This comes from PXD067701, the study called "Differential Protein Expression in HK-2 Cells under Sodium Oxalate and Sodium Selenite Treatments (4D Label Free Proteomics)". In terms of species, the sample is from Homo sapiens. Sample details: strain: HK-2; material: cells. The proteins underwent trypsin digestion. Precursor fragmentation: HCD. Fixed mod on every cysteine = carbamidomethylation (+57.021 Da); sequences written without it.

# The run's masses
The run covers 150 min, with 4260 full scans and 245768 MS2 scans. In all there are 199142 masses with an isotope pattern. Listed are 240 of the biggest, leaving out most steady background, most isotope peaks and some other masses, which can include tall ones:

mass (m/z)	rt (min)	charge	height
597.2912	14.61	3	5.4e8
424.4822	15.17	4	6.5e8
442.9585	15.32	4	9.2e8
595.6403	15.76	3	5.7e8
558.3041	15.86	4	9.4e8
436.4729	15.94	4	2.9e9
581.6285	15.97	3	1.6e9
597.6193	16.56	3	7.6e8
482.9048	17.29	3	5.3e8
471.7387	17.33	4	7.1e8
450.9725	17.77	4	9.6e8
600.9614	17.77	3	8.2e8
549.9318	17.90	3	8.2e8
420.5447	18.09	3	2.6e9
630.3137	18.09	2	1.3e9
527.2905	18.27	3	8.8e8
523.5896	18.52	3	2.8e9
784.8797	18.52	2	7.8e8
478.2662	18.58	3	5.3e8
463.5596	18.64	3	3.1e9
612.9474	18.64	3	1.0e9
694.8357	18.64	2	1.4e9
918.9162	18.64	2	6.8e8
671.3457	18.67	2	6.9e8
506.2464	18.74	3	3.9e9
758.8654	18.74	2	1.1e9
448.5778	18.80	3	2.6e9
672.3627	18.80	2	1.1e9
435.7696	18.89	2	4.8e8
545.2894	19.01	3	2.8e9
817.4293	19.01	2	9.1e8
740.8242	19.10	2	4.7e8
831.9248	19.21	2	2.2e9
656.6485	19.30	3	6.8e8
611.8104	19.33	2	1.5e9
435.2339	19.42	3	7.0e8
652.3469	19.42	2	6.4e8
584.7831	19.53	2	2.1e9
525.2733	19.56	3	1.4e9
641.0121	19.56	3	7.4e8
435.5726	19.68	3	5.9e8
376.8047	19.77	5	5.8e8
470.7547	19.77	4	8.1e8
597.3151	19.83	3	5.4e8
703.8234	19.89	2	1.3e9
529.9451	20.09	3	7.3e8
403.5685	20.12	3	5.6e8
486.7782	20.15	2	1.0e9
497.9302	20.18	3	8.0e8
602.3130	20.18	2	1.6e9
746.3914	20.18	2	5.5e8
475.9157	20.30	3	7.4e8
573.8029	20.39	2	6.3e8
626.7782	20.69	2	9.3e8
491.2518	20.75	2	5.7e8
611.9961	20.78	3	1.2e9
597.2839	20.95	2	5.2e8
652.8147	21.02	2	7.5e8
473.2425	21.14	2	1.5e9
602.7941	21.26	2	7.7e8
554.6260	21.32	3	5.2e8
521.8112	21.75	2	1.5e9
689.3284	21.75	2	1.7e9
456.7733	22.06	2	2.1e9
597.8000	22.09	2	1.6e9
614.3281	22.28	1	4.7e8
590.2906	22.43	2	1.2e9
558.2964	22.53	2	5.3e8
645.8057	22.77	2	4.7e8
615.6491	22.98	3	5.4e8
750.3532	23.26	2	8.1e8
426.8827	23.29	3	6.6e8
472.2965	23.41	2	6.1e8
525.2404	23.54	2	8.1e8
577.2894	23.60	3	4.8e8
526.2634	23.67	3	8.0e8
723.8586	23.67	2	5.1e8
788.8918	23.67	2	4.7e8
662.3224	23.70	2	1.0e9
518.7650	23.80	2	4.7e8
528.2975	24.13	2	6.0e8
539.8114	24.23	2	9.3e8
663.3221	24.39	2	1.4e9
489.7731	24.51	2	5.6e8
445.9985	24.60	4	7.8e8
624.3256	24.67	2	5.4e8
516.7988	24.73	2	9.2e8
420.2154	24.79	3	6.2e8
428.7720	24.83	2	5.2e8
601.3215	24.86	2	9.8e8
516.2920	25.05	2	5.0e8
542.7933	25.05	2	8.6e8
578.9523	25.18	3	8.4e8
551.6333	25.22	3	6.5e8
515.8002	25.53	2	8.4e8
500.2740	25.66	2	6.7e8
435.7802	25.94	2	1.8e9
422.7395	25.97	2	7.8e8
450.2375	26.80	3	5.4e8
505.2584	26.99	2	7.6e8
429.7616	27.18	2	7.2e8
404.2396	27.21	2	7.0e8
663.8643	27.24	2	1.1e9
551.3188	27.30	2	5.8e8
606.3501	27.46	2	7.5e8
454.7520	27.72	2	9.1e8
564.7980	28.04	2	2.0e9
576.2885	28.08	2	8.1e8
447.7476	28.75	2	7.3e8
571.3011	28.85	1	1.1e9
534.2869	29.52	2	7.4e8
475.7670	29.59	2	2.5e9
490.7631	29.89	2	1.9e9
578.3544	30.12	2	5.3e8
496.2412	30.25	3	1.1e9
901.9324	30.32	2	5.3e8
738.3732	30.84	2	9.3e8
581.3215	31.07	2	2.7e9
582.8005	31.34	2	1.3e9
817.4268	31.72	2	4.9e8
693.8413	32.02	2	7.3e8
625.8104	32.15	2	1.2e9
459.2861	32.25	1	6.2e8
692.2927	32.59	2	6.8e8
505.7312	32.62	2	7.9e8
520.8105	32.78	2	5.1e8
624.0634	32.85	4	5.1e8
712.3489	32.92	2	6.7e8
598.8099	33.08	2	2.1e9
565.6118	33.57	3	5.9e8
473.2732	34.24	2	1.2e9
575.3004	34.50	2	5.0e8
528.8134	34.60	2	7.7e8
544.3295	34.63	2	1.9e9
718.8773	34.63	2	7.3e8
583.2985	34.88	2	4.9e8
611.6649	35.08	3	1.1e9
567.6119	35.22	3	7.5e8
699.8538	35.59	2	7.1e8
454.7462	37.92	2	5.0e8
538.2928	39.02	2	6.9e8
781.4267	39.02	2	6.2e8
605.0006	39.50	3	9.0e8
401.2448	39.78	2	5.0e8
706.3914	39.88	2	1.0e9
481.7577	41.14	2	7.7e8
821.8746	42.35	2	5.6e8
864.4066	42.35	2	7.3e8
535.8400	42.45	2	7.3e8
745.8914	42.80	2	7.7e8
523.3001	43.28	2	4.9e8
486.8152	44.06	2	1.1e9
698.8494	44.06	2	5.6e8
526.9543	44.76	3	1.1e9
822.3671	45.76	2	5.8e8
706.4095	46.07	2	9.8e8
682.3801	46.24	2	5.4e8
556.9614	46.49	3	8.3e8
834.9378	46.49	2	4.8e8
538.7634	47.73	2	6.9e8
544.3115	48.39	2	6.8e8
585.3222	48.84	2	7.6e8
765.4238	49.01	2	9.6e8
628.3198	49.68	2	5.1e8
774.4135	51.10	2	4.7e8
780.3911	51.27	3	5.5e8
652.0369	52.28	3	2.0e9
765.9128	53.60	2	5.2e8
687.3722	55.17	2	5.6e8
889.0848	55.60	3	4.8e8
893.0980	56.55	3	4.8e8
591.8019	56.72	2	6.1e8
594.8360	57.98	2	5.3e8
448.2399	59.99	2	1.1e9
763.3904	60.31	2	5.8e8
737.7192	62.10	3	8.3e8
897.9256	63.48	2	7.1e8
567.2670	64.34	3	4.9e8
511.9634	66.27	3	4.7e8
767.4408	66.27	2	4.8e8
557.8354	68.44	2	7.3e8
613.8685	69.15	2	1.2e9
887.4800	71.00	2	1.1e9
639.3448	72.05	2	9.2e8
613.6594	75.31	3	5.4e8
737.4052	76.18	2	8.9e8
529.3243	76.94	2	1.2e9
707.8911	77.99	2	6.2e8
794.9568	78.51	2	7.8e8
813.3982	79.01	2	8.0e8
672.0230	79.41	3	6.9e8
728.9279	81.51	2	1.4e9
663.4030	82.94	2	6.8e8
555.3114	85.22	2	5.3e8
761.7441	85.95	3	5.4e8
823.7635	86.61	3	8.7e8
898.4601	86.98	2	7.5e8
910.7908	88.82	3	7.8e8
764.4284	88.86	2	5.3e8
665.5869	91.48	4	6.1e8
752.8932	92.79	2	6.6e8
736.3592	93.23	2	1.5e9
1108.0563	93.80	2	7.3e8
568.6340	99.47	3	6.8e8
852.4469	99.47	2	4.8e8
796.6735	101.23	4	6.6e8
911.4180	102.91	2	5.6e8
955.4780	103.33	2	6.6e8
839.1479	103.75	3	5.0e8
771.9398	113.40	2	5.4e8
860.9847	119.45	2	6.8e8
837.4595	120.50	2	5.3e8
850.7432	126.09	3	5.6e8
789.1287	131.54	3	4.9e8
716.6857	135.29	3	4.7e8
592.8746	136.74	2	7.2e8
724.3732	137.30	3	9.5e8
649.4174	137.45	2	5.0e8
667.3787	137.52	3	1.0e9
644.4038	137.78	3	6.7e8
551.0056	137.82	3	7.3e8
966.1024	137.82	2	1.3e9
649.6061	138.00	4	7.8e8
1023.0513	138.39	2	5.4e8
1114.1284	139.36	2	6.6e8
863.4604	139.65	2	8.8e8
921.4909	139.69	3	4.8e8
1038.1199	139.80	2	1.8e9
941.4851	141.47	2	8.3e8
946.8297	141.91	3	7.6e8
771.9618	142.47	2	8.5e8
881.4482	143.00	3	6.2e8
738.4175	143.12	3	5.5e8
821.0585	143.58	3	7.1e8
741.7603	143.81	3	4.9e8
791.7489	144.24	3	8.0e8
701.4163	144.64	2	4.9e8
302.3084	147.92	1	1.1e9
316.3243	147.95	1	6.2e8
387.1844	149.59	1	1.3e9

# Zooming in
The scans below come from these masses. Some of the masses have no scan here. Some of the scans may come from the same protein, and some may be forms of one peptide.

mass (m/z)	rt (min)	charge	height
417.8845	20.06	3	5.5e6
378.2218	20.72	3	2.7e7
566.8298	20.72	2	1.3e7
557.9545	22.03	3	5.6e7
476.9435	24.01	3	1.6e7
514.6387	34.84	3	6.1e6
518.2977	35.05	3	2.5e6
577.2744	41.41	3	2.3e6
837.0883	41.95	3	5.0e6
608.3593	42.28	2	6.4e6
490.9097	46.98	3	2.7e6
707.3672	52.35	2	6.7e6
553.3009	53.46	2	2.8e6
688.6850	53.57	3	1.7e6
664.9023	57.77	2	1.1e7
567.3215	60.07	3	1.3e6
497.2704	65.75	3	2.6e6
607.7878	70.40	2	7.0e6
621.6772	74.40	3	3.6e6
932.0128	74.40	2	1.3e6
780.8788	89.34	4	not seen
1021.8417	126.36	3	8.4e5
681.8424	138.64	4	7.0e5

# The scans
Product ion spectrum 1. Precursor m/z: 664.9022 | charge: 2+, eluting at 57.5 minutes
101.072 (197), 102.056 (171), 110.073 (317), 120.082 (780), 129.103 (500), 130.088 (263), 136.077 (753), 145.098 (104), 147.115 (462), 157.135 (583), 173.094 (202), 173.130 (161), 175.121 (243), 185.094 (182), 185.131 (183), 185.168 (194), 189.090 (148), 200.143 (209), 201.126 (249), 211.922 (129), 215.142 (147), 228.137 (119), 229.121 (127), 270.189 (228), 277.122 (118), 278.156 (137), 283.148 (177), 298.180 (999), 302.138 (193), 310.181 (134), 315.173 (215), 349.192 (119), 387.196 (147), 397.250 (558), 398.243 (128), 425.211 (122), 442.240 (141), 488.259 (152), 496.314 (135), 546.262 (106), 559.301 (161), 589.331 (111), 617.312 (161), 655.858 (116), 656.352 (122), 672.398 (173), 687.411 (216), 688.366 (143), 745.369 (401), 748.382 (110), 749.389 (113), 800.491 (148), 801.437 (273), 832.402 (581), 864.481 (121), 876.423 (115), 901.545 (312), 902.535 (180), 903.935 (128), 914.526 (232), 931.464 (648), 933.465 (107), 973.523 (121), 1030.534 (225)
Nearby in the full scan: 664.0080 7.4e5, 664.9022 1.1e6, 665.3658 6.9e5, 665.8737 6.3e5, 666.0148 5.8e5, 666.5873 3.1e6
Identified fragments:
- 147.115: y1 +K
- 687.411: y6
- 800.491: y7 +I
- 901.545: y8 +T
- 201.126: b2 +IS
- 315.173: b3 +N
- 129.103: y1-H2O
- 130.088: y1-NH3
- 173.130: a2
- 101.072: Q immonium
- 102.056: E immonium
Proposed sequence: ISNLTIVQAEIK
Posterior probability: 90%
Source protein: Inhibitor of nuclear factor kappa-B kinase-interacting protein (IKBIP, Q70UQ0)

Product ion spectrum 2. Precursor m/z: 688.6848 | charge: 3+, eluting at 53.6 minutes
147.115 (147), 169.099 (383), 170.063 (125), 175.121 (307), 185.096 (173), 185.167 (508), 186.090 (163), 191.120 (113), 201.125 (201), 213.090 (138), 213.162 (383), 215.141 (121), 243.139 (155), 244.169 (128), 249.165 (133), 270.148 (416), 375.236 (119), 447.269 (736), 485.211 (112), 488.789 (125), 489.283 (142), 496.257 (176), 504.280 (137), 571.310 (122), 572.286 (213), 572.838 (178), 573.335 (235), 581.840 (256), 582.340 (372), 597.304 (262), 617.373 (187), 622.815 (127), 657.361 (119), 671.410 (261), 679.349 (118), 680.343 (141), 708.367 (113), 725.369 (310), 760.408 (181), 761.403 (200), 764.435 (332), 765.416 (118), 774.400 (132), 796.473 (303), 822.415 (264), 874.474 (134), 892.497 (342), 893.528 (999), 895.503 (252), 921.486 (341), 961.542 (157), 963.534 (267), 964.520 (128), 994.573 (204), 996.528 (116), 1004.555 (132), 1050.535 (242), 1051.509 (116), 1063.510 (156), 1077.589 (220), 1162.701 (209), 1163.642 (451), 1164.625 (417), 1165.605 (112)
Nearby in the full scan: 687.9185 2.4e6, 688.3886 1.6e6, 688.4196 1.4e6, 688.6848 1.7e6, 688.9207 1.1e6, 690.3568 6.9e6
Identified fragments:
- 175.121: y1 +R
- 496.257: y4 +GYT
- 597.304: y5 +T
- 725.369: y6 +Q
- 996.528: y9 +TGI
- 249.165: a2
Proposed sequence: LYYQLEQETGIQTGYTR at M+1
Posterior probability: 75%
Runners-up: none of these [25%]
Source protein: Pyruvate dehydrogenase phosphatase regulatory subunit, mitochondrial (PDPR, Q8NCN5), if the peptide is right

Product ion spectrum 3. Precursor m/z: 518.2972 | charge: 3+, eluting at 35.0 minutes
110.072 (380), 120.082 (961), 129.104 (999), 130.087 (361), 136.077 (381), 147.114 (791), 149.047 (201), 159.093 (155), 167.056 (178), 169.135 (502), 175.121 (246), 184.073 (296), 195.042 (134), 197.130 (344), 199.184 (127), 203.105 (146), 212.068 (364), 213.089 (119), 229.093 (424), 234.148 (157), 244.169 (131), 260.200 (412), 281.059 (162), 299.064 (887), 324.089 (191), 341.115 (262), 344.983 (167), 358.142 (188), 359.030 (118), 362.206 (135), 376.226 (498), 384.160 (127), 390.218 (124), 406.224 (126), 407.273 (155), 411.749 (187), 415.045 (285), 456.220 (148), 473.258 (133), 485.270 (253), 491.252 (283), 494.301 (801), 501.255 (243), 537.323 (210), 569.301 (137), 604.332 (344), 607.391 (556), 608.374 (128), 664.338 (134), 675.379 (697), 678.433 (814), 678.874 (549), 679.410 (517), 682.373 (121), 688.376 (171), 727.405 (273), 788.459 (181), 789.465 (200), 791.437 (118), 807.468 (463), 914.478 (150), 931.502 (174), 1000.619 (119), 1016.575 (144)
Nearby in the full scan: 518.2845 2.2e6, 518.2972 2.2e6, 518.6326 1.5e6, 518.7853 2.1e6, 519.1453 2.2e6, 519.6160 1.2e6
Identified fragments:
- 147.114: y1 +K
- 234.148: y2 +S
- 362.206: y3 +Q
- 491.252: y4 +E
- 604.332: y5 +L
- 675.379: y6 +A
- 788.459: y7 +L
- 1016.575: y9 +DL
- 678.874: y12++ +PDK
- 727.405: y13++ +P
- 485.270: y13+++
- 197.130: b2 +VP
- 129.104: y1-H2O
- 130.087: y1-NH3
- 169.135: a2
- 569.301: internal-PDKDL
Proposed sequence: VPPDKDLLALEQSK
Posterior probability: 99%
Source protein: Pyruvate dehydrogenase phosphatase regulatory subunit, mitochondrial (PDPR, Q8NCN5)

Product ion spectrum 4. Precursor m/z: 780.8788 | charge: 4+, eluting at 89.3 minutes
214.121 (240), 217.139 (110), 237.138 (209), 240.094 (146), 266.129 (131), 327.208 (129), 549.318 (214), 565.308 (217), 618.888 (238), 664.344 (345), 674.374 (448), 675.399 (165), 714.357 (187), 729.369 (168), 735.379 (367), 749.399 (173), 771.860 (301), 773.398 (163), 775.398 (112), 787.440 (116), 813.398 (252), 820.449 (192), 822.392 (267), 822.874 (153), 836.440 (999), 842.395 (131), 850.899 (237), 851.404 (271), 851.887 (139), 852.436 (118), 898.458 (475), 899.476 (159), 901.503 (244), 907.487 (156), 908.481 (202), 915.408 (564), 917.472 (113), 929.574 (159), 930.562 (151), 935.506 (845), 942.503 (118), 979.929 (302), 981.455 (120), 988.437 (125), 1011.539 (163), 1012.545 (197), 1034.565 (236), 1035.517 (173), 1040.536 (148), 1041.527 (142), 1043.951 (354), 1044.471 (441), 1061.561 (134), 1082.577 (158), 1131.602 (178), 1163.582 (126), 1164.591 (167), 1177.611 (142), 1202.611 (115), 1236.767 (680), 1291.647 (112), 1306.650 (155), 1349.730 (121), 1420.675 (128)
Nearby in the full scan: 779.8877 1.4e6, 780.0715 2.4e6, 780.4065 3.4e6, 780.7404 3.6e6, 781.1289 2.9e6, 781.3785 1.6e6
Identified fragments:
- 549.318: y4
- 664.344: y5 +D
- 735.379: y6 +A
- 836.440: y7 +T
- 935.506: y8 +V
- 1034.565: y9 +V
- 1291.647: y11 +EQ
- 237.138: b2 +HV
- 714.357: b6
- 813.398: b7 +V
- 771.860: b13++
- 850.899: b15++ +TG
- 915.408: b16++ +E
- 979.929: b17++ +E
- 1043.951: b18++ +Q
- 917.472: y8-H2O
- 851.404: b15++ iso1
Proposed sequence: HVCLGFVHNFSEDTGEEQVVTADFINR
Posterior probability: 90%
Source protein: Pyruvate dehydrogenase phosphatase regulatory subunit, mitochondrial (PDPR, Q8NCN5)

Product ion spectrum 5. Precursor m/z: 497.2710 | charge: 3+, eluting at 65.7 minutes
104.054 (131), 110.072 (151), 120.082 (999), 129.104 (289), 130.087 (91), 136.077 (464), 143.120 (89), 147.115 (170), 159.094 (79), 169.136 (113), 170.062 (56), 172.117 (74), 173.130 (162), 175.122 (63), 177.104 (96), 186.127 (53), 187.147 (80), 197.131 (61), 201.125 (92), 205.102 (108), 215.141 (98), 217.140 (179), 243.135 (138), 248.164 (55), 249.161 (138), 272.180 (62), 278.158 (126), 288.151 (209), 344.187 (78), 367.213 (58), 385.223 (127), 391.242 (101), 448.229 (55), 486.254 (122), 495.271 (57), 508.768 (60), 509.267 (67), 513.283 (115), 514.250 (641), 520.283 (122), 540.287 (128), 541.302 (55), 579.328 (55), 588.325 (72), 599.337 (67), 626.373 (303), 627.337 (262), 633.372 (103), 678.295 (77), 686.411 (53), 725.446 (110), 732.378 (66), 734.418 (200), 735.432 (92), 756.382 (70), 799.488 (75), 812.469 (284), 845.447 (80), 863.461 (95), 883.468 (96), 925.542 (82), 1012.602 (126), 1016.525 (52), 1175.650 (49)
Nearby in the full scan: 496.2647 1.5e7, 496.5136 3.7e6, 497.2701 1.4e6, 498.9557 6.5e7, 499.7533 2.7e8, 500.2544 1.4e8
Identified fragments:
- 147.115: y1 +K
- 278.158: y2 +M
- 391.242: y3 +I
- 520.283: y4 +E
- 633.372: y5 +L
- 734.418: y6 +T
- 863.461: y7 +E
- 288.151: b2 +RM
- 514.250: b4 +PE
- 627.337: b5 +L
- 756.382: b6 +E
- 129.104: y1-H2O
- 130.087: y1-NH3
- 845.447: y7-H2O
- 486.254: a4
- 599.337: a5
- 344.187: internal-LET
- 104.054: M immonium
Proposed sequence: RMPELETLEIMK
Posterior probability: 99%
Source protein: Pyruvate dehydrogenase phosphatase regulatory subunit, mitochondrial (PDPR, Q8NCN5)

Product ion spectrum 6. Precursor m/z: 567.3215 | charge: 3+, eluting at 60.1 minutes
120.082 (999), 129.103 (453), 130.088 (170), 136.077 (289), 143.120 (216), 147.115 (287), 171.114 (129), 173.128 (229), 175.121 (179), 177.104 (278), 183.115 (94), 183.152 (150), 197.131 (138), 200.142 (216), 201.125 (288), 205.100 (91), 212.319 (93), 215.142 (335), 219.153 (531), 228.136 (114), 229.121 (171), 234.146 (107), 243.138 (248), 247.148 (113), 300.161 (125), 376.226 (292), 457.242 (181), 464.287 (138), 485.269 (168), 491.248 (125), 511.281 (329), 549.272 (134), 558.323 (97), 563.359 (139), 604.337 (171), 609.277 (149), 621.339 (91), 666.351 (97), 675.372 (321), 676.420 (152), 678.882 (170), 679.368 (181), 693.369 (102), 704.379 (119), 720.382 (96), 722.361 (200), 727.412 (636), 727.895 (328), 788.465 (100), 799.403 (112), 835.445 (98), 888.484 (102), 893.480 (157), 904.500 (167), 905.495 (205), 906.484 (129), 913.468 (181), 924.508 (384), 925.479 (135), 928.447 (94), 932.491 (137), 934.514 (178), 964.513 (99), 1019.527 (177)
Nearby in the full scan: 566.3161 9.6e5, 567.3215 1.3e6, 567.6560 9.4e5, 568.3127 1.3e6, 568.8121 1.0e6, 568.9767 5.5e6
Relative to scan 3, the neutral mass is about 147.07 Da heavier. The peaks in common include scan 3's y1, y2, y4, y5, y6, y7, y12++ and y13++.
Identified fragments:
- 147.115: y1 +K
- 234.146: y2 +S
- 491.248: y4 +EQ
- 604.337: y5 +L
- 675.372: y6 +A
- 788.465: y7 +L
- 678.882: y12++
- 727.412: y13++ +P
- 247.148: b2 +FV
- 799.403: b7
- 129.103: y1-H2O
- 130.088: y1-NH3
- 621.339: y11-H2O++
- 666.351: b6-H2O
- 219.153: a2
- 120.082: F immonium
Proposed sequence: FVPPDKDLLALEQSK
Posterior probability: 99%
Source protein: Pyruvate dehydrogenase phosphatase regulatory subunit, mitochondrial (PDPR, Q8NCN5)

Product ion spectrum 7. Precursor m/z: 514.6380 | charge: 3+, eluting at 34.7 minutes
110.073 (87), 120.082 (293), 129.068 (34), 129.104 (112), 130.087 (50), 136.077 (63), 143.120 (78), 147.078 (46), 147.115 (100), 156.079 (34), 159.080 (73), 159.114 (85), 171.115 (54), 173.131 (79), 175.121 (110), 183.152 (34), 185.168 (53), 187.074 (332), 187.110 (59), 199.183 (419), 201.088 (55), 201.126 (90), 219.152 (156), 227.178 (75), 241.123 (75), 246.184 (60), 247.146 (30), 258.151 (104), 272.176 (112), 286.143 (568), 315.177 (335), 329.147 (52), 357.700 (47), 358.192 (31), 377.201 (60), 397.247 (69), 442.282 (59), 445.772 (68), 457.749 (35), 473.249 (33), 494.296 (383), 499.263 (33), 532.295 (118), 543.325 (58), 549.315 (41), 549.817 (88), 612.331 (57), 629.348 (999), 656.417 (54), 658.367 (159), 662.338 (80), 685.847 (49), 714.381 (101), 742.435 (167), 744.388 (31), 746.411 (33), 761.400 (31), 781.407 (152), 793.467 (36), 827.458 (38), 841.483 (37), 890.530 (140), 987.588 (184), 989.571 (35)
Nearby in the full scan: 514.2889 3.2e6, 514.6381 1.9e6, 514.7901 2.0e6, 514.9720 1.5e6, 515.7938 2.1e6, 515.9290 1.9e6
Identified fragments:
- 175.121: y1 +R
- 442.282: y4 +PGI
- 656.417: y6 +LT
- 397.247: y7++ +H
- 890.530: y8 +P
- 445.772: y8++
- 987.588: y9 +P
- 494.296: y9++
- 658.367: y12++ +AEQ
- 227.178: b2 +LI
- 549.315: y10-H2O++
- 549.817: y10-NH3++
- 199.183: a2
- 329.147: internal-AEQ
- 110.073: H immonium
Proposed sequence: LIAEQPPHLTPGIR
Posterior probability: 99%
Source protein: Phosphoserine phosphatase (PSPH, P78330)

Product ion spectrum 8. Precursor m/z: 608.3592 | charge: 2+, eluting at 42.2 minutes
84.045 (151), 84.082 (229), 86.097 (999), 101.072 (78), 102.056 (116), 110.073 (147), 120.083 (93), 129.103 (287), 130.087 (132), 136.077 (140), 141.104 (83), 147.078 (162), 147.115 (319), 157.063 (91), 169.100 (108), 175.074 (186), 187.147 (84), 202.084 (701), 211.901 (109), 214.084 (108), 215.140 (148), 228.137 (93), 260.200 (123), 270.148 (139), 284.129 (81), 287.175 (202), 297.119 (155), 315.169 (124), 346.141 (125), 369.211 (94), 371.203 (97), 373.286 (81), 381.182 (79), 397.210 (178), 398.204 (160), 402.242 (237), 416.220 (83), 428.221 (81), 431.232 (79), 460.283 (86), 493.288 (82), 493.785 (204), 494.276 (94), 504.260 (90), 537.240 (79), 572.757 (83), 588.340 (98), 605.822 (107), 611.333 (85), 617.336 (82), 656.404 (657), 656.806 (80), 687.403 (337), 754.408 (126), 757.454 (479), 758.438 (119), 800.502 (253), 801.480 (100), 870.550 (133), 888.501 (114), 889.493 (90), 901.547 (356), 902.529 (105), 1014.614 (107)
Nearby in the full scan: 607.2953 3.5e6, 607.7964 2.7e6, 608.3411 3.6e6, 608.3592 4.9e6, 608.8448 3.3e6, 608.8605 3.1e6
Relative to scan 1, this peptide measures about 113.09 Da lighter. The peaks in common include scan 1's y1, y6, y7 and y8. Shifted by that mass: scan 1's b3 to 202.084 (b2 here).
Identified fragments:
- 147.115: y1 +K
- 260.200: y2 +I
- 460.283: y4 +AE
- 588.340: y5 +Q
- 687.403: y6 +V
- 800.502: y7 +I
- 901.547: y8 +T
- 202.084: b2 +SN
- 315.169: b3 +L
- 416.220: b4 +T
- 129.103: y1-H2O
- 130.087: y1-NH3
- 398.204: b4-H2O
- 287.175: a3
- 428.221: internal-VQAE
- 84.045: E-H2O immonium
- 84.082: K-NH3 immonium
- 86.097: L/I immonium
- 101.072: Q immonium
- 102.056: E immonium
Proposed sequence: SNLTIVQAEIK
Posterior probability: 99%
Source protein: Inhibitor of nuclear factor kappa-B kinase-interacting protein (IKBIP, Q70UQ0)

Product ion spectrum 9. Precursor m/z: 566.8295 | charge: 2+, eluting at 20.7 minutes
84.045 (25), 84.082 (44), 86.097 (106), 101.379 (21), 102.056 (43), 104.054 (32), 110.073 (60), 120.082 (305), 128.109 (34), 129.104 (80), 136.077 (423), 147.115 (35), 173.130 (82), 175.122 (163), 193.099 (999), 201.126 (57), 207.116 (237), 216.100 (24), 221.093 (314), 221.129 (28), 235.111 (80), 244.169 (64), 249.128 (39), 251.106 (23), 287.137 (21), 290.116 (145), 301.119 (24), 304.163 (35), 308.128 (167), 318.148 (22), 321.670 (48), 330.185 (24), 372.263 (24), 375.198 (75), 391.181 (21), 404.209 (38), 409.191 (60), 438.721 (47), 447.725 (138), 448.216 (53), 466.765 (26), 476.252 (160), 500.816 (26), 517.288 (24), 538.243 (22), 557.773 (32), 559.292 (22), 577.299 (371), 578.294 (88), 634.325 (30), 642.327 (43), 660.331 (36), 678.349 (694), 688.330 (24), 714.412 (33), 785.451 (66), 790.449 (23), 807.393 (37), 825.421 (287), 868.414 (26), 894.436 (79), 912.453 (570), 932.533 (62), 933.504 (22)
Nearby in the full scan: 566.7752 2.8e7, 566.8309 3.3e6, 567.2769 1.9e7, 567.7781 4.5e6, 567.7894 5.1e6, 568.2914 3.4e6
Identified fragments:
- 147.115: y1 +K
- 244.169: y2 +P
- 372.263: y3 +K
- 714.412: y6 +NDL
- 785.451: y7 +A
- 932.533: y8 +F
- 466.765: y8++
- 517.288: y9++ +T
- 201.126: b2 +VT
- 129.104: y1-H2O
- 330.185: b3-H2O
- 173.130: a2
- 84.082: K-NH3 immonium
- 86.097: L/I immonium
- 120.082: F immonium
Proposed sequence: VTFANDLKPK
Posterior probability: 85%
Runners-up: none of these [15%]
Source protein: Inhibitor of nuclear factor kappa-B kinase-interacting protein (IKBIP, Q70UQ0)

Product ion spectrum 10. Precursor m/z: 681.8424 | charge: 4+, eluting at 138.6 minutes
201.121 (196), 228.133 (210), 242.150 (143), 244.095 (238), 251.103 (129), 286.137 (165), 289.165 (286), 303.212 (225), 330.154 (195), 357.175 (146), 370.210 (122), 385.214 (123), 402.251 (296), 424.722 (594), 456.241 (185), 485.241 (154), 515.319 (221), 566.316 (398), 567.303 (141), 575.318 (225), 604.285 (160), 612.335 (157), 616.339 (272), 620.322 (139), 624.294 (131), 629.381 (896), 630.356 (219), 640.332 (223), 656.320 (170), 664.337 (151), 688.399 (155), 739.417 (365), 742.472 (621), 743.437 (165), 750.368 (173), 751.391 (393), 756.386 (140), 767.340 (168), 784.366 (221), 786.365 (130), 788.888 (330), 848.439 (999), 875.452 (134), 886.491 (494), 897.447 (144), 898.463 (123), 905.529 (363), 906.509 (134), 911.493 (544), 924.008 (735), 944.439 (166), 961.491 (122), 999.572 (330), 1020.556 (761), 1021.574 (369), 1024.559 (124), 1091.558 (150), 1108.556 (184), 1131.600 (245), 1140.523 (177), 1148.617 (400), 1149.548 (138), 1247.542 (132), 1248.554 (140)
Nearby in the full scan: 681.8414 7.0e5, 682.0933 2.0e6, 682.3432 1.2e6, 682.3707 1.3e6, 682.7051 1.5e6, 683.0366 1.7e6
Identified fragments:
- 567.303: y4
- 751.391: y6 +PS
- 898.463: y7 +F
- 624.294: y10++ +PDH
- 788.888: y13++ +PMT
- 604.285: y15+++ +YA
- 286.137: b3 +AVD
- 385.214: b4 +V
- 1148.617: b11
Proposed sequence: AVDVLSELSYAPMTPDHFPSLFCK
Posterior probability: 90%
Source protein: Pyruvate dehydrogenase phosphatase regulatory subunit, mitochondrial (PDPR, Q8NCN5)

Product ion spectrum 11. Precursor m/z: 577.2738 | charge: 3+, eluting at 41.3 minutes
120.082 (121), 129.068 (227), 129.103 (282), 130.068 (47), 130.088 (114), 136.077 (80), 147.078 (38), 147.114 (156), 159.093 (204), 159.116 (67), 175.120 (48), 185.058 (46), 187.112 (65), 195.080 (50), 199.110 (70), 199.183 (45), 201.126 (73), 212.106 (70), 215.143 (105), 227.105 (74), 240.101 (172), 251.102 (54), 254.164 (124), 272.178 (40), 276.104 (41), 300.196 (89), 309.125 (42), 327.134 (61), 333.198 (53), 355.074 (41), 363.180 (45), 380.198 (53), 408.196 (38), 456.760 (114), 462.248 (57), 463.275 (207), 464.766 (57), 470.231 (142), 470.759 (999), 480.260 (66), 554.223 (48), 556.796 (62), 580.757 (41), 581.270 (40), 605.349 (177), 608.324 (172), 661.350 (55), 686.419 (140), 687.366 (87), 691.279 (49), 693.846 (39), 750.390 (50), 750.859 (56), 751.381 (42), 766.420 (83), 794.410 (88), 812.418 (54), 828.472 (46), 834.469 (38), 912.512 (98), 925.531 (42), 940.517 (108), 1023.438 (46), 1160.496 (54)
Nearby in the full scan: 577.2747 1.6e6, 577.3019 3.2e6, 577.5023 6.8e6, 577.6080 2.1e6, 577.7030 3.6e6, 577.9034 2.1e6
Identified fragments:
- 175.120: y1 +R
- 605.349: y5
- 834.469: y7 +TK
- 556.796: y9++ +DY
- 750.859: y12++ +DSW
- 554.223: b9-H2O++
- 136.077: Y immonium
- 159.093: W immonium
Proposed sequence: DNDSWDYTKPYLGR
Posterior probability: 50%
Runners-up: none of these [50%]
Source protein: Heterogeneous nuclear ribonucleoprotein L-like (HNRNPLL, Q8WVV9), if the peptide is right

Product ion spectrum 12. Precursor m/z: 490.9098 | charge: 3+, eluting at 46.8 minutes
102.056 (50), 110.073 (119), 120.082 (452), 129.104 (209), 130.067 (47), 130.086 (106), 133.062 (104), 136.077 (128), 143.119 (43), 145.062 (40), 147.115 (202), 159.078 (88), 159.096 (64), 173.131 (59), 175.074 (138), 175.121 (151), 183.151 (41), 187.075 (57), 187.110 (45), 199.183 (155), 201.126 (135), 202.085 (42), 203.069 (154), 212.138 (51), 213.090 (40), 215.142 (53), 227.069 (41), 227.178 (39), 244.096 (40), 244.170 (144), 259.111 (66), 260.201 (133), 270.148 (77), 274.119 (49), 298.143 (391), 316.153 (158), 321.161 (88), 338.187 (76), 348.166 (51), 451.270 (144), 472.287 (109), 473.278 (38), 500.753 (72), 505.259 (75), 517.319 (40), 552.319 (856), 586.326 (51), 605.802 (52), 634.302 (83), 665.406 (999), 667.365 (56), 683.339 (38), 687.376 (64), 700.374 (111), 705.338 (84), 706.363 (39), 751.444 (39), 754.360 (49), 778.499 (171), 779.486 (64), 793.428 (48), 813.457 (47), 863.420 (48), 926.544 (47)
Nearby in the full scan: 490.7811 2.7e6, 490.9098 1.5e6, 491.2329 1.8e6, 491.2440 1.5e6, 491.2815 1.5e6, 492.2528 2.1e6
Identified fragments:
- 147.115: y1 +K
- 260.201: y2 +L
- 517.319: y4 +AW
- 500.753: y7++ +HCW
- 244.096: b2 +DQ
- 129.104: y1-H2O
- 130.086: y1-NH3
- 605.802: y9-NH3++
- 227.069: b2-NH3
- 110.073: H immonium
- 159.096: W immonium
Proposed sequence: DQQVHCWAWLK
Posterior probability: 90%
Source protein: Pyruvate dehydrogenase phosphatase regulatory subunit, mitochondrial (PDPR, Q8NCN5)

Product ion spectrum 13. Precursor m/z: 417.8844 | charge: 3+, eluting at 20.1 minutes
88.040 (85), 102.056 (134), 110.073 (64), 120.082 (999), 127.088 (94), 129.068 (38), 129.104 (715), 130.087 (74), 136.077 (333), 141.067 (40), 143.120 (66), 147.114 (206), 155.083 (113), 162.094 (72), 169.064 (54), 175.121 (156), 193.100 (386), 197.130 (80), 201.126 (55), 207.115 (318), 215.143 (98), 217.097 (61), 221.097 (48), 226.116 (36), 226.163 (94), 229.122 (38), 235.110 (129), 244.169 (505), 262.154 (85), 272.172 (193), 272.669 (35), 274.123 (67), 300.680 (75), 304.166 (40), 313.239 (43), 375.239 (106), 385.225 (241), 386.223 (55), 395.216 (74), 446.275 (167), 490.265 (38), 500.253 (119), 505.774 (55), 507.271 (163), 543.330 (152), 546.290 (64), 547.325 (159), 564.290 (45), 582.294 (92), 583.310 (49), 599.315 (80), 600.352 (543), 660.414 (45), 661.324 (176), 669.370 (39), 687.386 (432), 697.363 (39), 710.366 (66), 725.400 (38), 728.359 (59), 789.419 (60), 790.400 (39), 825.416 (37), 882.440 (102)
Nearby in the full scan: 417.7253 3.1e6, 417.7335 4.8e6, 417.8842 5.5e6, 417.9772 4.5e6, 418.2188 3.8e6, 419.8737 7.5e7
Identified fragments:
- 175.121: y1 +R
- 304.166: y2 +E
- 546.290: y4 +EI
- 661.324: y5 +D
- 789.419: y6 +K
- 395.216: y6++
- 221.097: b2 +GY
- 507.271: y8-H2O++
- 193.100: a2
- 88.040: D immonium
- 102.056: E immonium
- 136.077: Y immonium
Proposed sequence: GYELKDEIER
Posterior probability: 80%
Runners-up: none of these [20%]
Source protein: U4/U6 small nuclear ribonucleoprotein Prp31 (PRPF31, Q8WWY3), if the peptide is right

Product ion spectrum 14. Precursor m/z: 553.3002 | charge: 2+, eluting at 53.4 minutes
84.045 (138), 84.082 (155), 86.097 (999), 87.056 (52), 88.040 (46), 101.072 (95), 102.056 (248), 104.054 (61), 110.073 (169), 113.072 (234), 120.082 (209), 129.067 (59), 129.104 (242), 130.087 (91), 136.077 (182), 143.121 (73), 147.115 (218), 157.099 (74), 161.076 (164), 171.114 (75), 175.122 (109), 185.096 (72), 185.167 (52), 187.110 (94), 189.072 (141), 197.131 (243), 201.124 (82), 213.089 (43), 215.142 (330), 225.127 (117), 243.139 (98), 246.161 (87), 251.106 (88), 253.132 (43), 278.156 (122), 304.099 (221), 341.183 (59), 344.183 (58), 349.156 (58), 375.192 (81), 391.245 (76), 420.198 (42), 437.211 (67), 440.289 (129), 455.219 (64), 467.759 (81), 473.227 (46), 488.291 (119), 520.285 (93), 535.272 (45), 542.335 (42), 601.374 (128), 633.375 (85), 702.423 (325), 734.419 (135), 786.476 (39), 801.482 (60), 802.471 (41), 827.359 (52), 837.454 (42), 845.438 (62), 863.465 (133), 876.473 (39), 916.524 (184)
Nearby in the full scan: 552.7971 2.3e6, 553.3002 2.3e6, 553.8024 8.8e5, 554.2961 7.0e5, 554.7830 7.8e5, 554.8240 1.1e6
Against scan 5, this peptide measures about 384.21 Da lighter. Recurring here: scan 5's y1, y2, y3, y4, y5, y6 and y7. Shifted by that mass: scan 5's b5 to 243.139 (b2 here).
Identified fragments:
- 147.115: y1 +K
- 278.156: y2 +M
- 391.245: y3 +I
- 520.285: y4 +E
- 633.375: y5 +L
- 734.419: y6 +T
- 863.465: y7 +E
- 243.139: b2 +EL
- 473.227: b4 +ET
- 129.104: y1-H2O
- 130.087: y1-NH3
- 225.127: b2-H2O
- 455.219: b4-H2O
- 102.056: a1
- 215.142: a2
- 344.183: a3
- 84.045: E-H2O immonium
- 84.082: K-NH3 immonium
- 86.097: L/I immonium
- 104.054: M immonium
Proposed sequence: ELETLEIMK
Posterior probability: 99%
Source protein: Pyruvate dehydrogenase phosphatase regulatory subunit, mitochondrial (PDPR, Q8NCN5)

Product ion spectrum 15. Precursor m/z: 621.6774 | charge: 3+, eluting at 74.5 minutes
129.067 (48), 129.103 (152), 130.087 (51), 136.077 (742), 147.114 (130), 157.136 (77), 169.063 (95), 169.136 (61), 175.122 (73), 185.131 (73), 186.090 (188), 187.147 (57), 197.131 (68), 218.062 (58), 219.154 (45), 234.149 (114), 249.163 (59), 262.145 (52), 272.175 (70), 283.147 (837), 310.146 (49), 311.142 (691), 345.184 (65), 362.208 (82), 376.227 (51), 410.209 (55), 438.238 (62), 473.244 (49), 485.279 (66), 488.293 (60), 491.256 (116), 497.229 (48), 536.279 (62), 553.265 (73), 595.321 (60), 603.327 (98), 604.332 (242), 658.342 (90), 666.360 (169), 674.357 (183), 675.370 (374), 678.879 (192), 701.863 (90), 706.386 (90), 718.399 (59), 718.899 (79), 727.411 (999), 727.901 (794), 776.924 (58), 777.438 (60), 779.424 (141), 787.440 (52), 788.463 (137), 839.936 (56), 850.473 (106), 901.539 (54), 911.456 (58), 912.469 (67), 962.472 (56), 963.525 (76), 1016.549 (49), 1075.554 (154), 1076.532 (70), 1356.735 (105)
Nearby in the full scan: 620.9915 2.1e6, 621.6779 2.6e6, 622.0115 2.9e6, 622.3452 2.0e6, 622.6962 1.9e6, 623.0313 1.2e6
Against scan 6, the neutral mass is about 163.07 Da heavier. Recurring here: scan 6's y1, y2, y4, y5, y6, y7, y12++ and y13++. Shifted by that mass: that scan's b2 to 410.209 (b3 here), b7 to 962.472 (b8 here).
Identified fragments:
- 147.114: y1 +K
- 234.149: y2 +S
- 362.208: y3 +Q
- 491.256: y4 +E
- 604.332: y5 +L
- 675.370: y6 +A
- 788.463: y7 +L
- 901.539: y8 +L
- 1016.549: y9 +D
- 1356.735: y12 +PDK
- 678.879: y12++
- 727.411: y13++ +P
- 776.924: y14++ +V
- 850.473: y15++ +F
- 311.142: b2 +YF
- 410.209: b3 +V
- 962.472: b8
- 1075.554: b9 +L
- 129.103: y1-H2O
- 130.087: y1-NH3
- 345.184: y3-NH3
- 473.244: y4-H2O
- 658.342: y6-NH3
- 718.399: y13-H2O++
- 718.899: y13-NH3++
- 283.147: a2
- 157.136: internal-LA-CO
- 169.136: internal-VP-CO
- 185.131: internal-LA
- 197.131: internal-VP
- 438.238: internal-PPDK
- 553.265: internal-PPDKD
- 136.077: Y immonium
Proposed sequence: YFVPPDKDLLALEQSK
Posterior probability: 99%
Source protein: Pyruvate dehydrogenase phosphatase regulatory subunit, mitochondrial (PDPR, Q8NCN5)

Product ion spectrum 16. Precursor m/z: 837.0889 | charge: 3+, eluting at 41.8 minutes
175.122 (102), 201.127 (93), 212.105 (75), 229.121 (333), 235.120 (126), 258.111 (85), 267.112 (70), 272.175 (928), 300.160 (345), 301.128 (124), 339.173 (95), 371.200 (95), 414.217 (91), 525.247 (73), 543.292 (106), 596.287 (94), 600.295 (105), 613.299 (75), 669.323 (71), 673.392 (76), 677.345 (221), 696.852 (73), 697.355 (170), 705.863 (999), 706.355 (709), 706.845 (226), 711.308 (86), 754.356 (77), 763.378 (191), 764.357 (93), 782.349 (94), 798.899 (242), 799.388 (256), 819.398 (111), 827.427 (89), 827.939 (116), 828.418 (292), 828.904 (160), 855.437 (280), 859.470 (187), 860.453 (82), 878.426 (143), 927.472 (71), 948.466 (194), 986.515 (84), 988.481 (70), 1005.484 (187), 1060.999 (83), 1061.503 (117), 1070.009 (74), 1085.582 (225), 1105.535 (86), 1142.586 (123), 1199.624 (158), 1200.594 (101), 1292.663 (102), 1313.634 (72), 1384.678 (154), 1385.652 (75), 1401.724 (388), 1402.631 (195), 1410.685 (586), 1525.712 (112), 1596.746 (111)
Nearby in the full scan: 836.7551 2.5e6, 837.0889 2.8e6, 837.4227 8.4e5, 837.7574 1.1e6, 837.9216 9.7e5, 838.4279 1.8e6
Identified fragments: no ion series assigned
Proposed sequence: not identified

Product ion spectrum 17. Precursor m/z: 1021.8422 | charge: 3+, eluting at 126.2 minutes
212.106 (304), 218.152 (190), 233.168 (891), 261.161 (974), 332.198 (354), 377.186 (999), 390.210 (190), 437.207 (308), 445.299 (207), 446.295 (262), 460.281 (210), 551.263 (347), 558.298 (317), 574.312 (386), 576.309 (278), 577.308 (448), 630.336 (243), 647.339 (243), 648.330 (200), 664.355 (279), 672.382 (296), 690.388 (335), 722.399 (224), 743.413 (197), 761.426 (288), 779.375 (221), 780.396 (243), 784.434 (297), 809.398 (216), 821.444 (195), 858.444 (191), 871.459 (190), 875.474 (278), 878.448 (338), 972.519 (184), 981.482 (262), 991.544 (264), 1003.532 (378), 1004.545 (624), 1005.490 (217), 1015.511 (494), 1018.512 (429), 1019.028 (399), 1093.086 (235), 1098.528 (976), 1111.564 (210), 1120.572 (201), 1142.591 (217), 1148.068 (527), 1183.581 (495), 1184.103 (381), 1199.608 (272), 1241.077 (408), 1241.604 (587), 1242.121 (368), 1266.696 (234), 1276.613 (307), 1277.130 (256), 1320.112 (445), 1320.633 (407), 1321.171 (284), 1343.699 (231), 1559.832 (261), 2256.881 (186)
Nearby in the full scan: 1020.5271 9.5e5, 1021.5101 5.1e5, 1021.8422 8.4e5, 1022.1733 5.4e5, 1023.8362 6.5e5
Identified fragments:
- 218.152: y2 +AK
- 460.281: y4 +EL
- 1559.832: y14
- 1018.512: y18++
- 1098.528: y19++ +C
- 1148.068: y20++ +V
- 1183.581: y21++ +A
- 1241.077: y22++ +D
- 1276.613: y23++ +A
- 1320.112: y24++ +S
- 261.161: b2 +LF
- 1142.591: y10-NH3
- 878.448: y16-H2O++
- 233.168: a2
Proposed sequence: LFYSADAVCFDVDSTVIREEGIDELAK at M+1
Posterior probability: 90%
Source protein: Phosphoserine phosphatase (PSPH, P78330)

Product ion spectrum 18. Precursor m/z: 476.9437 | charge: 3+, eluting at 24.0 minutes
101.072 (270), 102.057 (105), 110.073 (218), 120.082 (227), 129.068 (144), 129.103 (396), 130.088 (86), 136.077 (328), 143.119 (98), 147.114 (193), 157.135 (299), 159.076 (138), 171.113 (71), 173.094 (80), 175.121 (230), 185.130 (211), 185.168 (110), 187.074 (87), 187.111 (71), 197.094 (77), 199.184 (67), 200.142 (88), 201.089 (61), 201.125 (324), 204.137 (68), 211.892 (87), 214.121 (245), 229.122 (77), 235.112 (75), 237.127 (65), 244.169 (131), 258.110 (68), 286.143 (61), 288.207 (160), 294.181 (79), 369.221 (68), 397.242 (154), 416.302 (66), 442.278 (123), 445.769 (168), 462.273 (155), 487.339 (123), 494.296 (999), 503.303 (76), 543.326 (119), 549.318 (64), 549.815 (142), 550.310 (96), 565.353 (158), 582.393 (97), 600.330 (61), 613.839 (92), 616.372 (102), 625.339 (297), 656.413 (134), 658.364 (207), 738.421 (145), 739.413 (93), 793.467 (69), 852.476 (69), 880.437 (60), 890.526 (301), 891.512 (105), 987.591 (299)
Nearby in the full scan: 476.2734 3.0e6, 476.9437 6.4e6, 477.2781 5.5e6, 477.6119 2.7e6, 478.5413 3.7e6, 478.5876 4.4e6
Against scan 7, the neutral mass is about 113.08 Da lighter. Recurring here: that scan's y4, y6, y7++, y8, y8++, y9, y9++ and y12++.
Identified fragments:
- 175.121: y1 +R
- 288.207: y2 +I
- 442.278: y4 +PG
- 543.326: y5 +T
- 656.413: y6 +L
- 793.467: y7 +H
- 397.242: y7++
- 890.526: y8 +P
- 445.769: y8++
- 987.591: y9 +P
- 494.296: y9++
- 658.364: y12++ +AEQ
- 185.130: b2 +IA
- 549.318: y10-H2O++
- 549.815: y10-NH3++
- 613.839: y11-H2O++
- 157.135: a2
- 143.119: internal-GI-CO
- 171.113: internal-GI
- 173.094: internal-AE-CO
- 201.089: internal-AE
- 258.110: internal-EQ
- 101.072: Q immonium
- 102.057: E immonium
- 110.073: H immonium
Proposed sequence: IAEQPPHLTPGIR
Posterior probability: 99%
Source protein: Phosphoserine phosphatase (PSPH, P78330)

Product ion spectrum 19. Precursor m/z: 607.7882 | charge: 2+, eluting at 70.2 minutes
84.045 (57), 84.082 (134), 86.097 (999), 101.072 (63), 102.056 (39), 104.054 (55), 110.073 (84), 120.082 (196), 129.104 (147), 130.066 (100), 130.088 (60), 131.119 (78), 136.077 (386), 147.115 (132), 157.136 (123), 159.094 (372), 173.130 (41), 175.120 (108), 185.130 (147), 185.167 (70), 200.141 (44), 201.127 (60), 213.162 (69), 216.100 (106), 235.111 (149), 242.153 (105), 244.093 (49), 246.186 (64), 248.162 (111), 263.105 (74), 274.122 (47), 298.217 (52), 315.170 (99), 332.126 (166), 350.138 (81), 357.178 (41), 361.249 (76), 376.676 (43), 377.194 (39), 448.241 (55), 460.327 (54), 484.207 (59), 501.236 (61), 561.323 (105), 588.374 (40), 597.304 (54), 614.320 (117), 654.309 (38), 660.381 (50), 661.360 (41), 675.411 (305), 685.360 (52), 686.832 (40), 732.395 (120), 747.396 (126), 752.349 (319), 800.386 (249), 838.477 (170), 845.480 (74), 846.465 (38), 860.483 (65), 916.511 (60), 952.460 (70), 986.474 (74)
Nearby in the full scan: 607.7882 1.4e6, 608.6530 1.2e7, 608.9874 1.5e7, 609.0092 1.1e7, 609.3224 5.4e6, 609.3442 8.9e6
Identified fragments:
- 175.120: y1 +R
- 752.349: y6
- 376.676: y6++
- 952.460: y8 +SL
- 263.105: b2 +DF
- 350.138: b3 +S
- 332.126: b3-H2O
- 235.111: a2
- 86.097: L/I immonium
- 104.054: M immonium
- 120.082: F immonium
- 136.077: Y immonium
Proposed sequence: DFSLPAYMDR
Posterior probability: 30%
Runners-up: none of these [70%]
Source protein: Cytochrome c oxidase subunit 4 isoform 1, mitochondrial (COX4I1, P13073), if the peptide is right

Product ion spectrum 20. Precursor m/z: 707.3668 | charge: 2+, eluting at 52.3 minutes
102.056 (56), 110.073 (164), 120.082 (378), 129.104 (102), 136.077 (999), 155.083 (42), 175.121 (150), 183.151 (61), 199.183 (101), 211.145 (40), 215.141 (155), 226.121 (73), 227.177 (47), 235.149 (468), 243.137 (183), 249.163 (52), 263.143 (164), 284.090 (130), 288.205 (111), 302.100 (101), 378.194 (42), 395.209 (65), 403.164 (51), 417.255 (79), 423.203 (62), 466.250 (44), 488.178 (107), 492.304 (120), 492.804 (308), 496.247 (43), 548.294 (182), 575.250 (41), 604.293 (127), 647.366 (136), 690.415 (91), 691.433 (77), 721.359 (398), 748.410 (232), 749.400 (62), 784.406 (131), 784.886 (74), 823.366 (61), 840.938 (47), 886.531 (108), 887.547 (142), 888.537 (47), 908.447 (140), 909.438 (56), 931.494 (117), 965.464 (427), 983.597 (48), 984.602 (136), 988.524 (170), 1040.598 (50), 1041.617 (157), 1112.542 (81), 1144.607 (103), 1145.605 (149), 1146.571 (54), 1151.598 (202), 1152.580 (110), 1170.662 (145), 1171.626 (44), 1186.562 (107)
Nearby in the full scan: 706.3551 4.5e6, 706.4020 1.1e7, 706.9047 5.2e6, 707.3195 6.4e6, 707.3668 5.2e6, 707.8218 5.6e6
Identified fragments:
- 496.247: y4
- 721.359: y6 +PQ
- 931.494: y8 +PL
- 466.250: y8++
- 988.524: y9 +G
- 1151.598: y10 +Y
- 263.143: b2 +YV
- 1152.580: b10
- 129.104: y1-H2O
- 235.149: a2
- 575.250: internal-PQSFD
- 120.082: F immonium
- 136.077: Y immonium
Proposed sequence: YVYGPLPQSFDK
Posterior probability: 85%
Runners-up: none of these [15%]
Source protein: Cytochrome c oxidase subunit 4 isoform 1, mitochondrial (COX4I1, P13073)

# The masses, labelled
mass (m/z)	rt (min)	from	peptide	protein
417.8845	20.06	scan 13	GYELKDEIER (uncertain)	PRPF31, if the peptide is right
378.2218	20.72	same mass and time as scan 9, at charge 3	VTFANDLKPK	IKBIP
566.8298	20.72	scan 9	VTFANDLKPK	IKBIP
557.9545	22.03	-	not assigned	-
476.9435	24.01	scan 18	IAEQPPHLTPGIR	PSPH
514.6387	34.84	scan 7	LIAEQPPHLTPGIR	PSPH
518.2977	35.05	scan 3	VPPDKDLLALEQSK	PDPR
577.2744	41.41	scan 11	DNDSWDYTKPYLGR (uncertain)	HNRNPLL, if the peptide is right
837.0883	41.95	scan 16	not assigned	-
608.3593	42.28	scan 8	SNLTIVQAEIK	IKBIP
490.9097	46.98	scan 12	DQQVHCWAWLK	PDPR
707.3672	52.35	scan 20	YVYGPLPQSFDK	COX4I1
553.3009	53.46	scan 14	ELETLEIMK	PDPR
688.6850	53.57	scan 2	LYYQLEQETGIQTGYTR at M+1 (uncertain)	PDPR, if the peptide is right
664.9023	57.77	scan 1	ISNLTIVQAEIK	IKBIP
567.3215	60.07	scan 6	FVPPDKDLLALEQSK	PDPR
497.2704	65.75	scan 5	RMPELETLEIMK	PDPR
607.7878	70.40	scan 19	DFSLPAYMDR (only a guess)	COX4I1, if the peptide is right
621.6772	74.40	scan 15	YFVPPDKDLLALEQSK	PDPR
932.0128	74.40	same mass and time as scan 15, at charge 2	YFVPPDKDLLALEQSK	PDPR
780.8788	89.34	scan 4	HVCLGFVHNFSEDTGEEQVVTADFINR	PDPR
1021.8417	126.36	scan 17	LFYSADAVCFDVDSTVIREEGIDELAK at M+1	PSPH
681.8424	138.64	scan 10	AVDVLSELSYAPMTPDHFPSLFCK	PDPR

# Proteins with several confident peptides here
- Scans 1, 8 and 9: 3 peptides of Inhibitor of nuclear factor kappa-B kinase-interacting protein (IKBIP, Q70UQ0). These scans cover residues 274-283 and 326-337 of its 350 residues.
- Scans 3, 4, 5, 6, 10, 12, 14 and 15: 8 peptides of Pyruvate dehydrogenase phosphatase regulatory subunit, mitochondrial (PDPR, Q8NCN5). These scans cover residues 342-353, 484-499, 593-603, 631-654 and 811-837 of its 879 residues. Scan 2 may belong here too.
- Scans 7, 17 and 18: 3 peptides of Phosphoserine phosphatase (PSPH, P78330). These scans cover residues 10-36 and 79-92 of its 225 residues.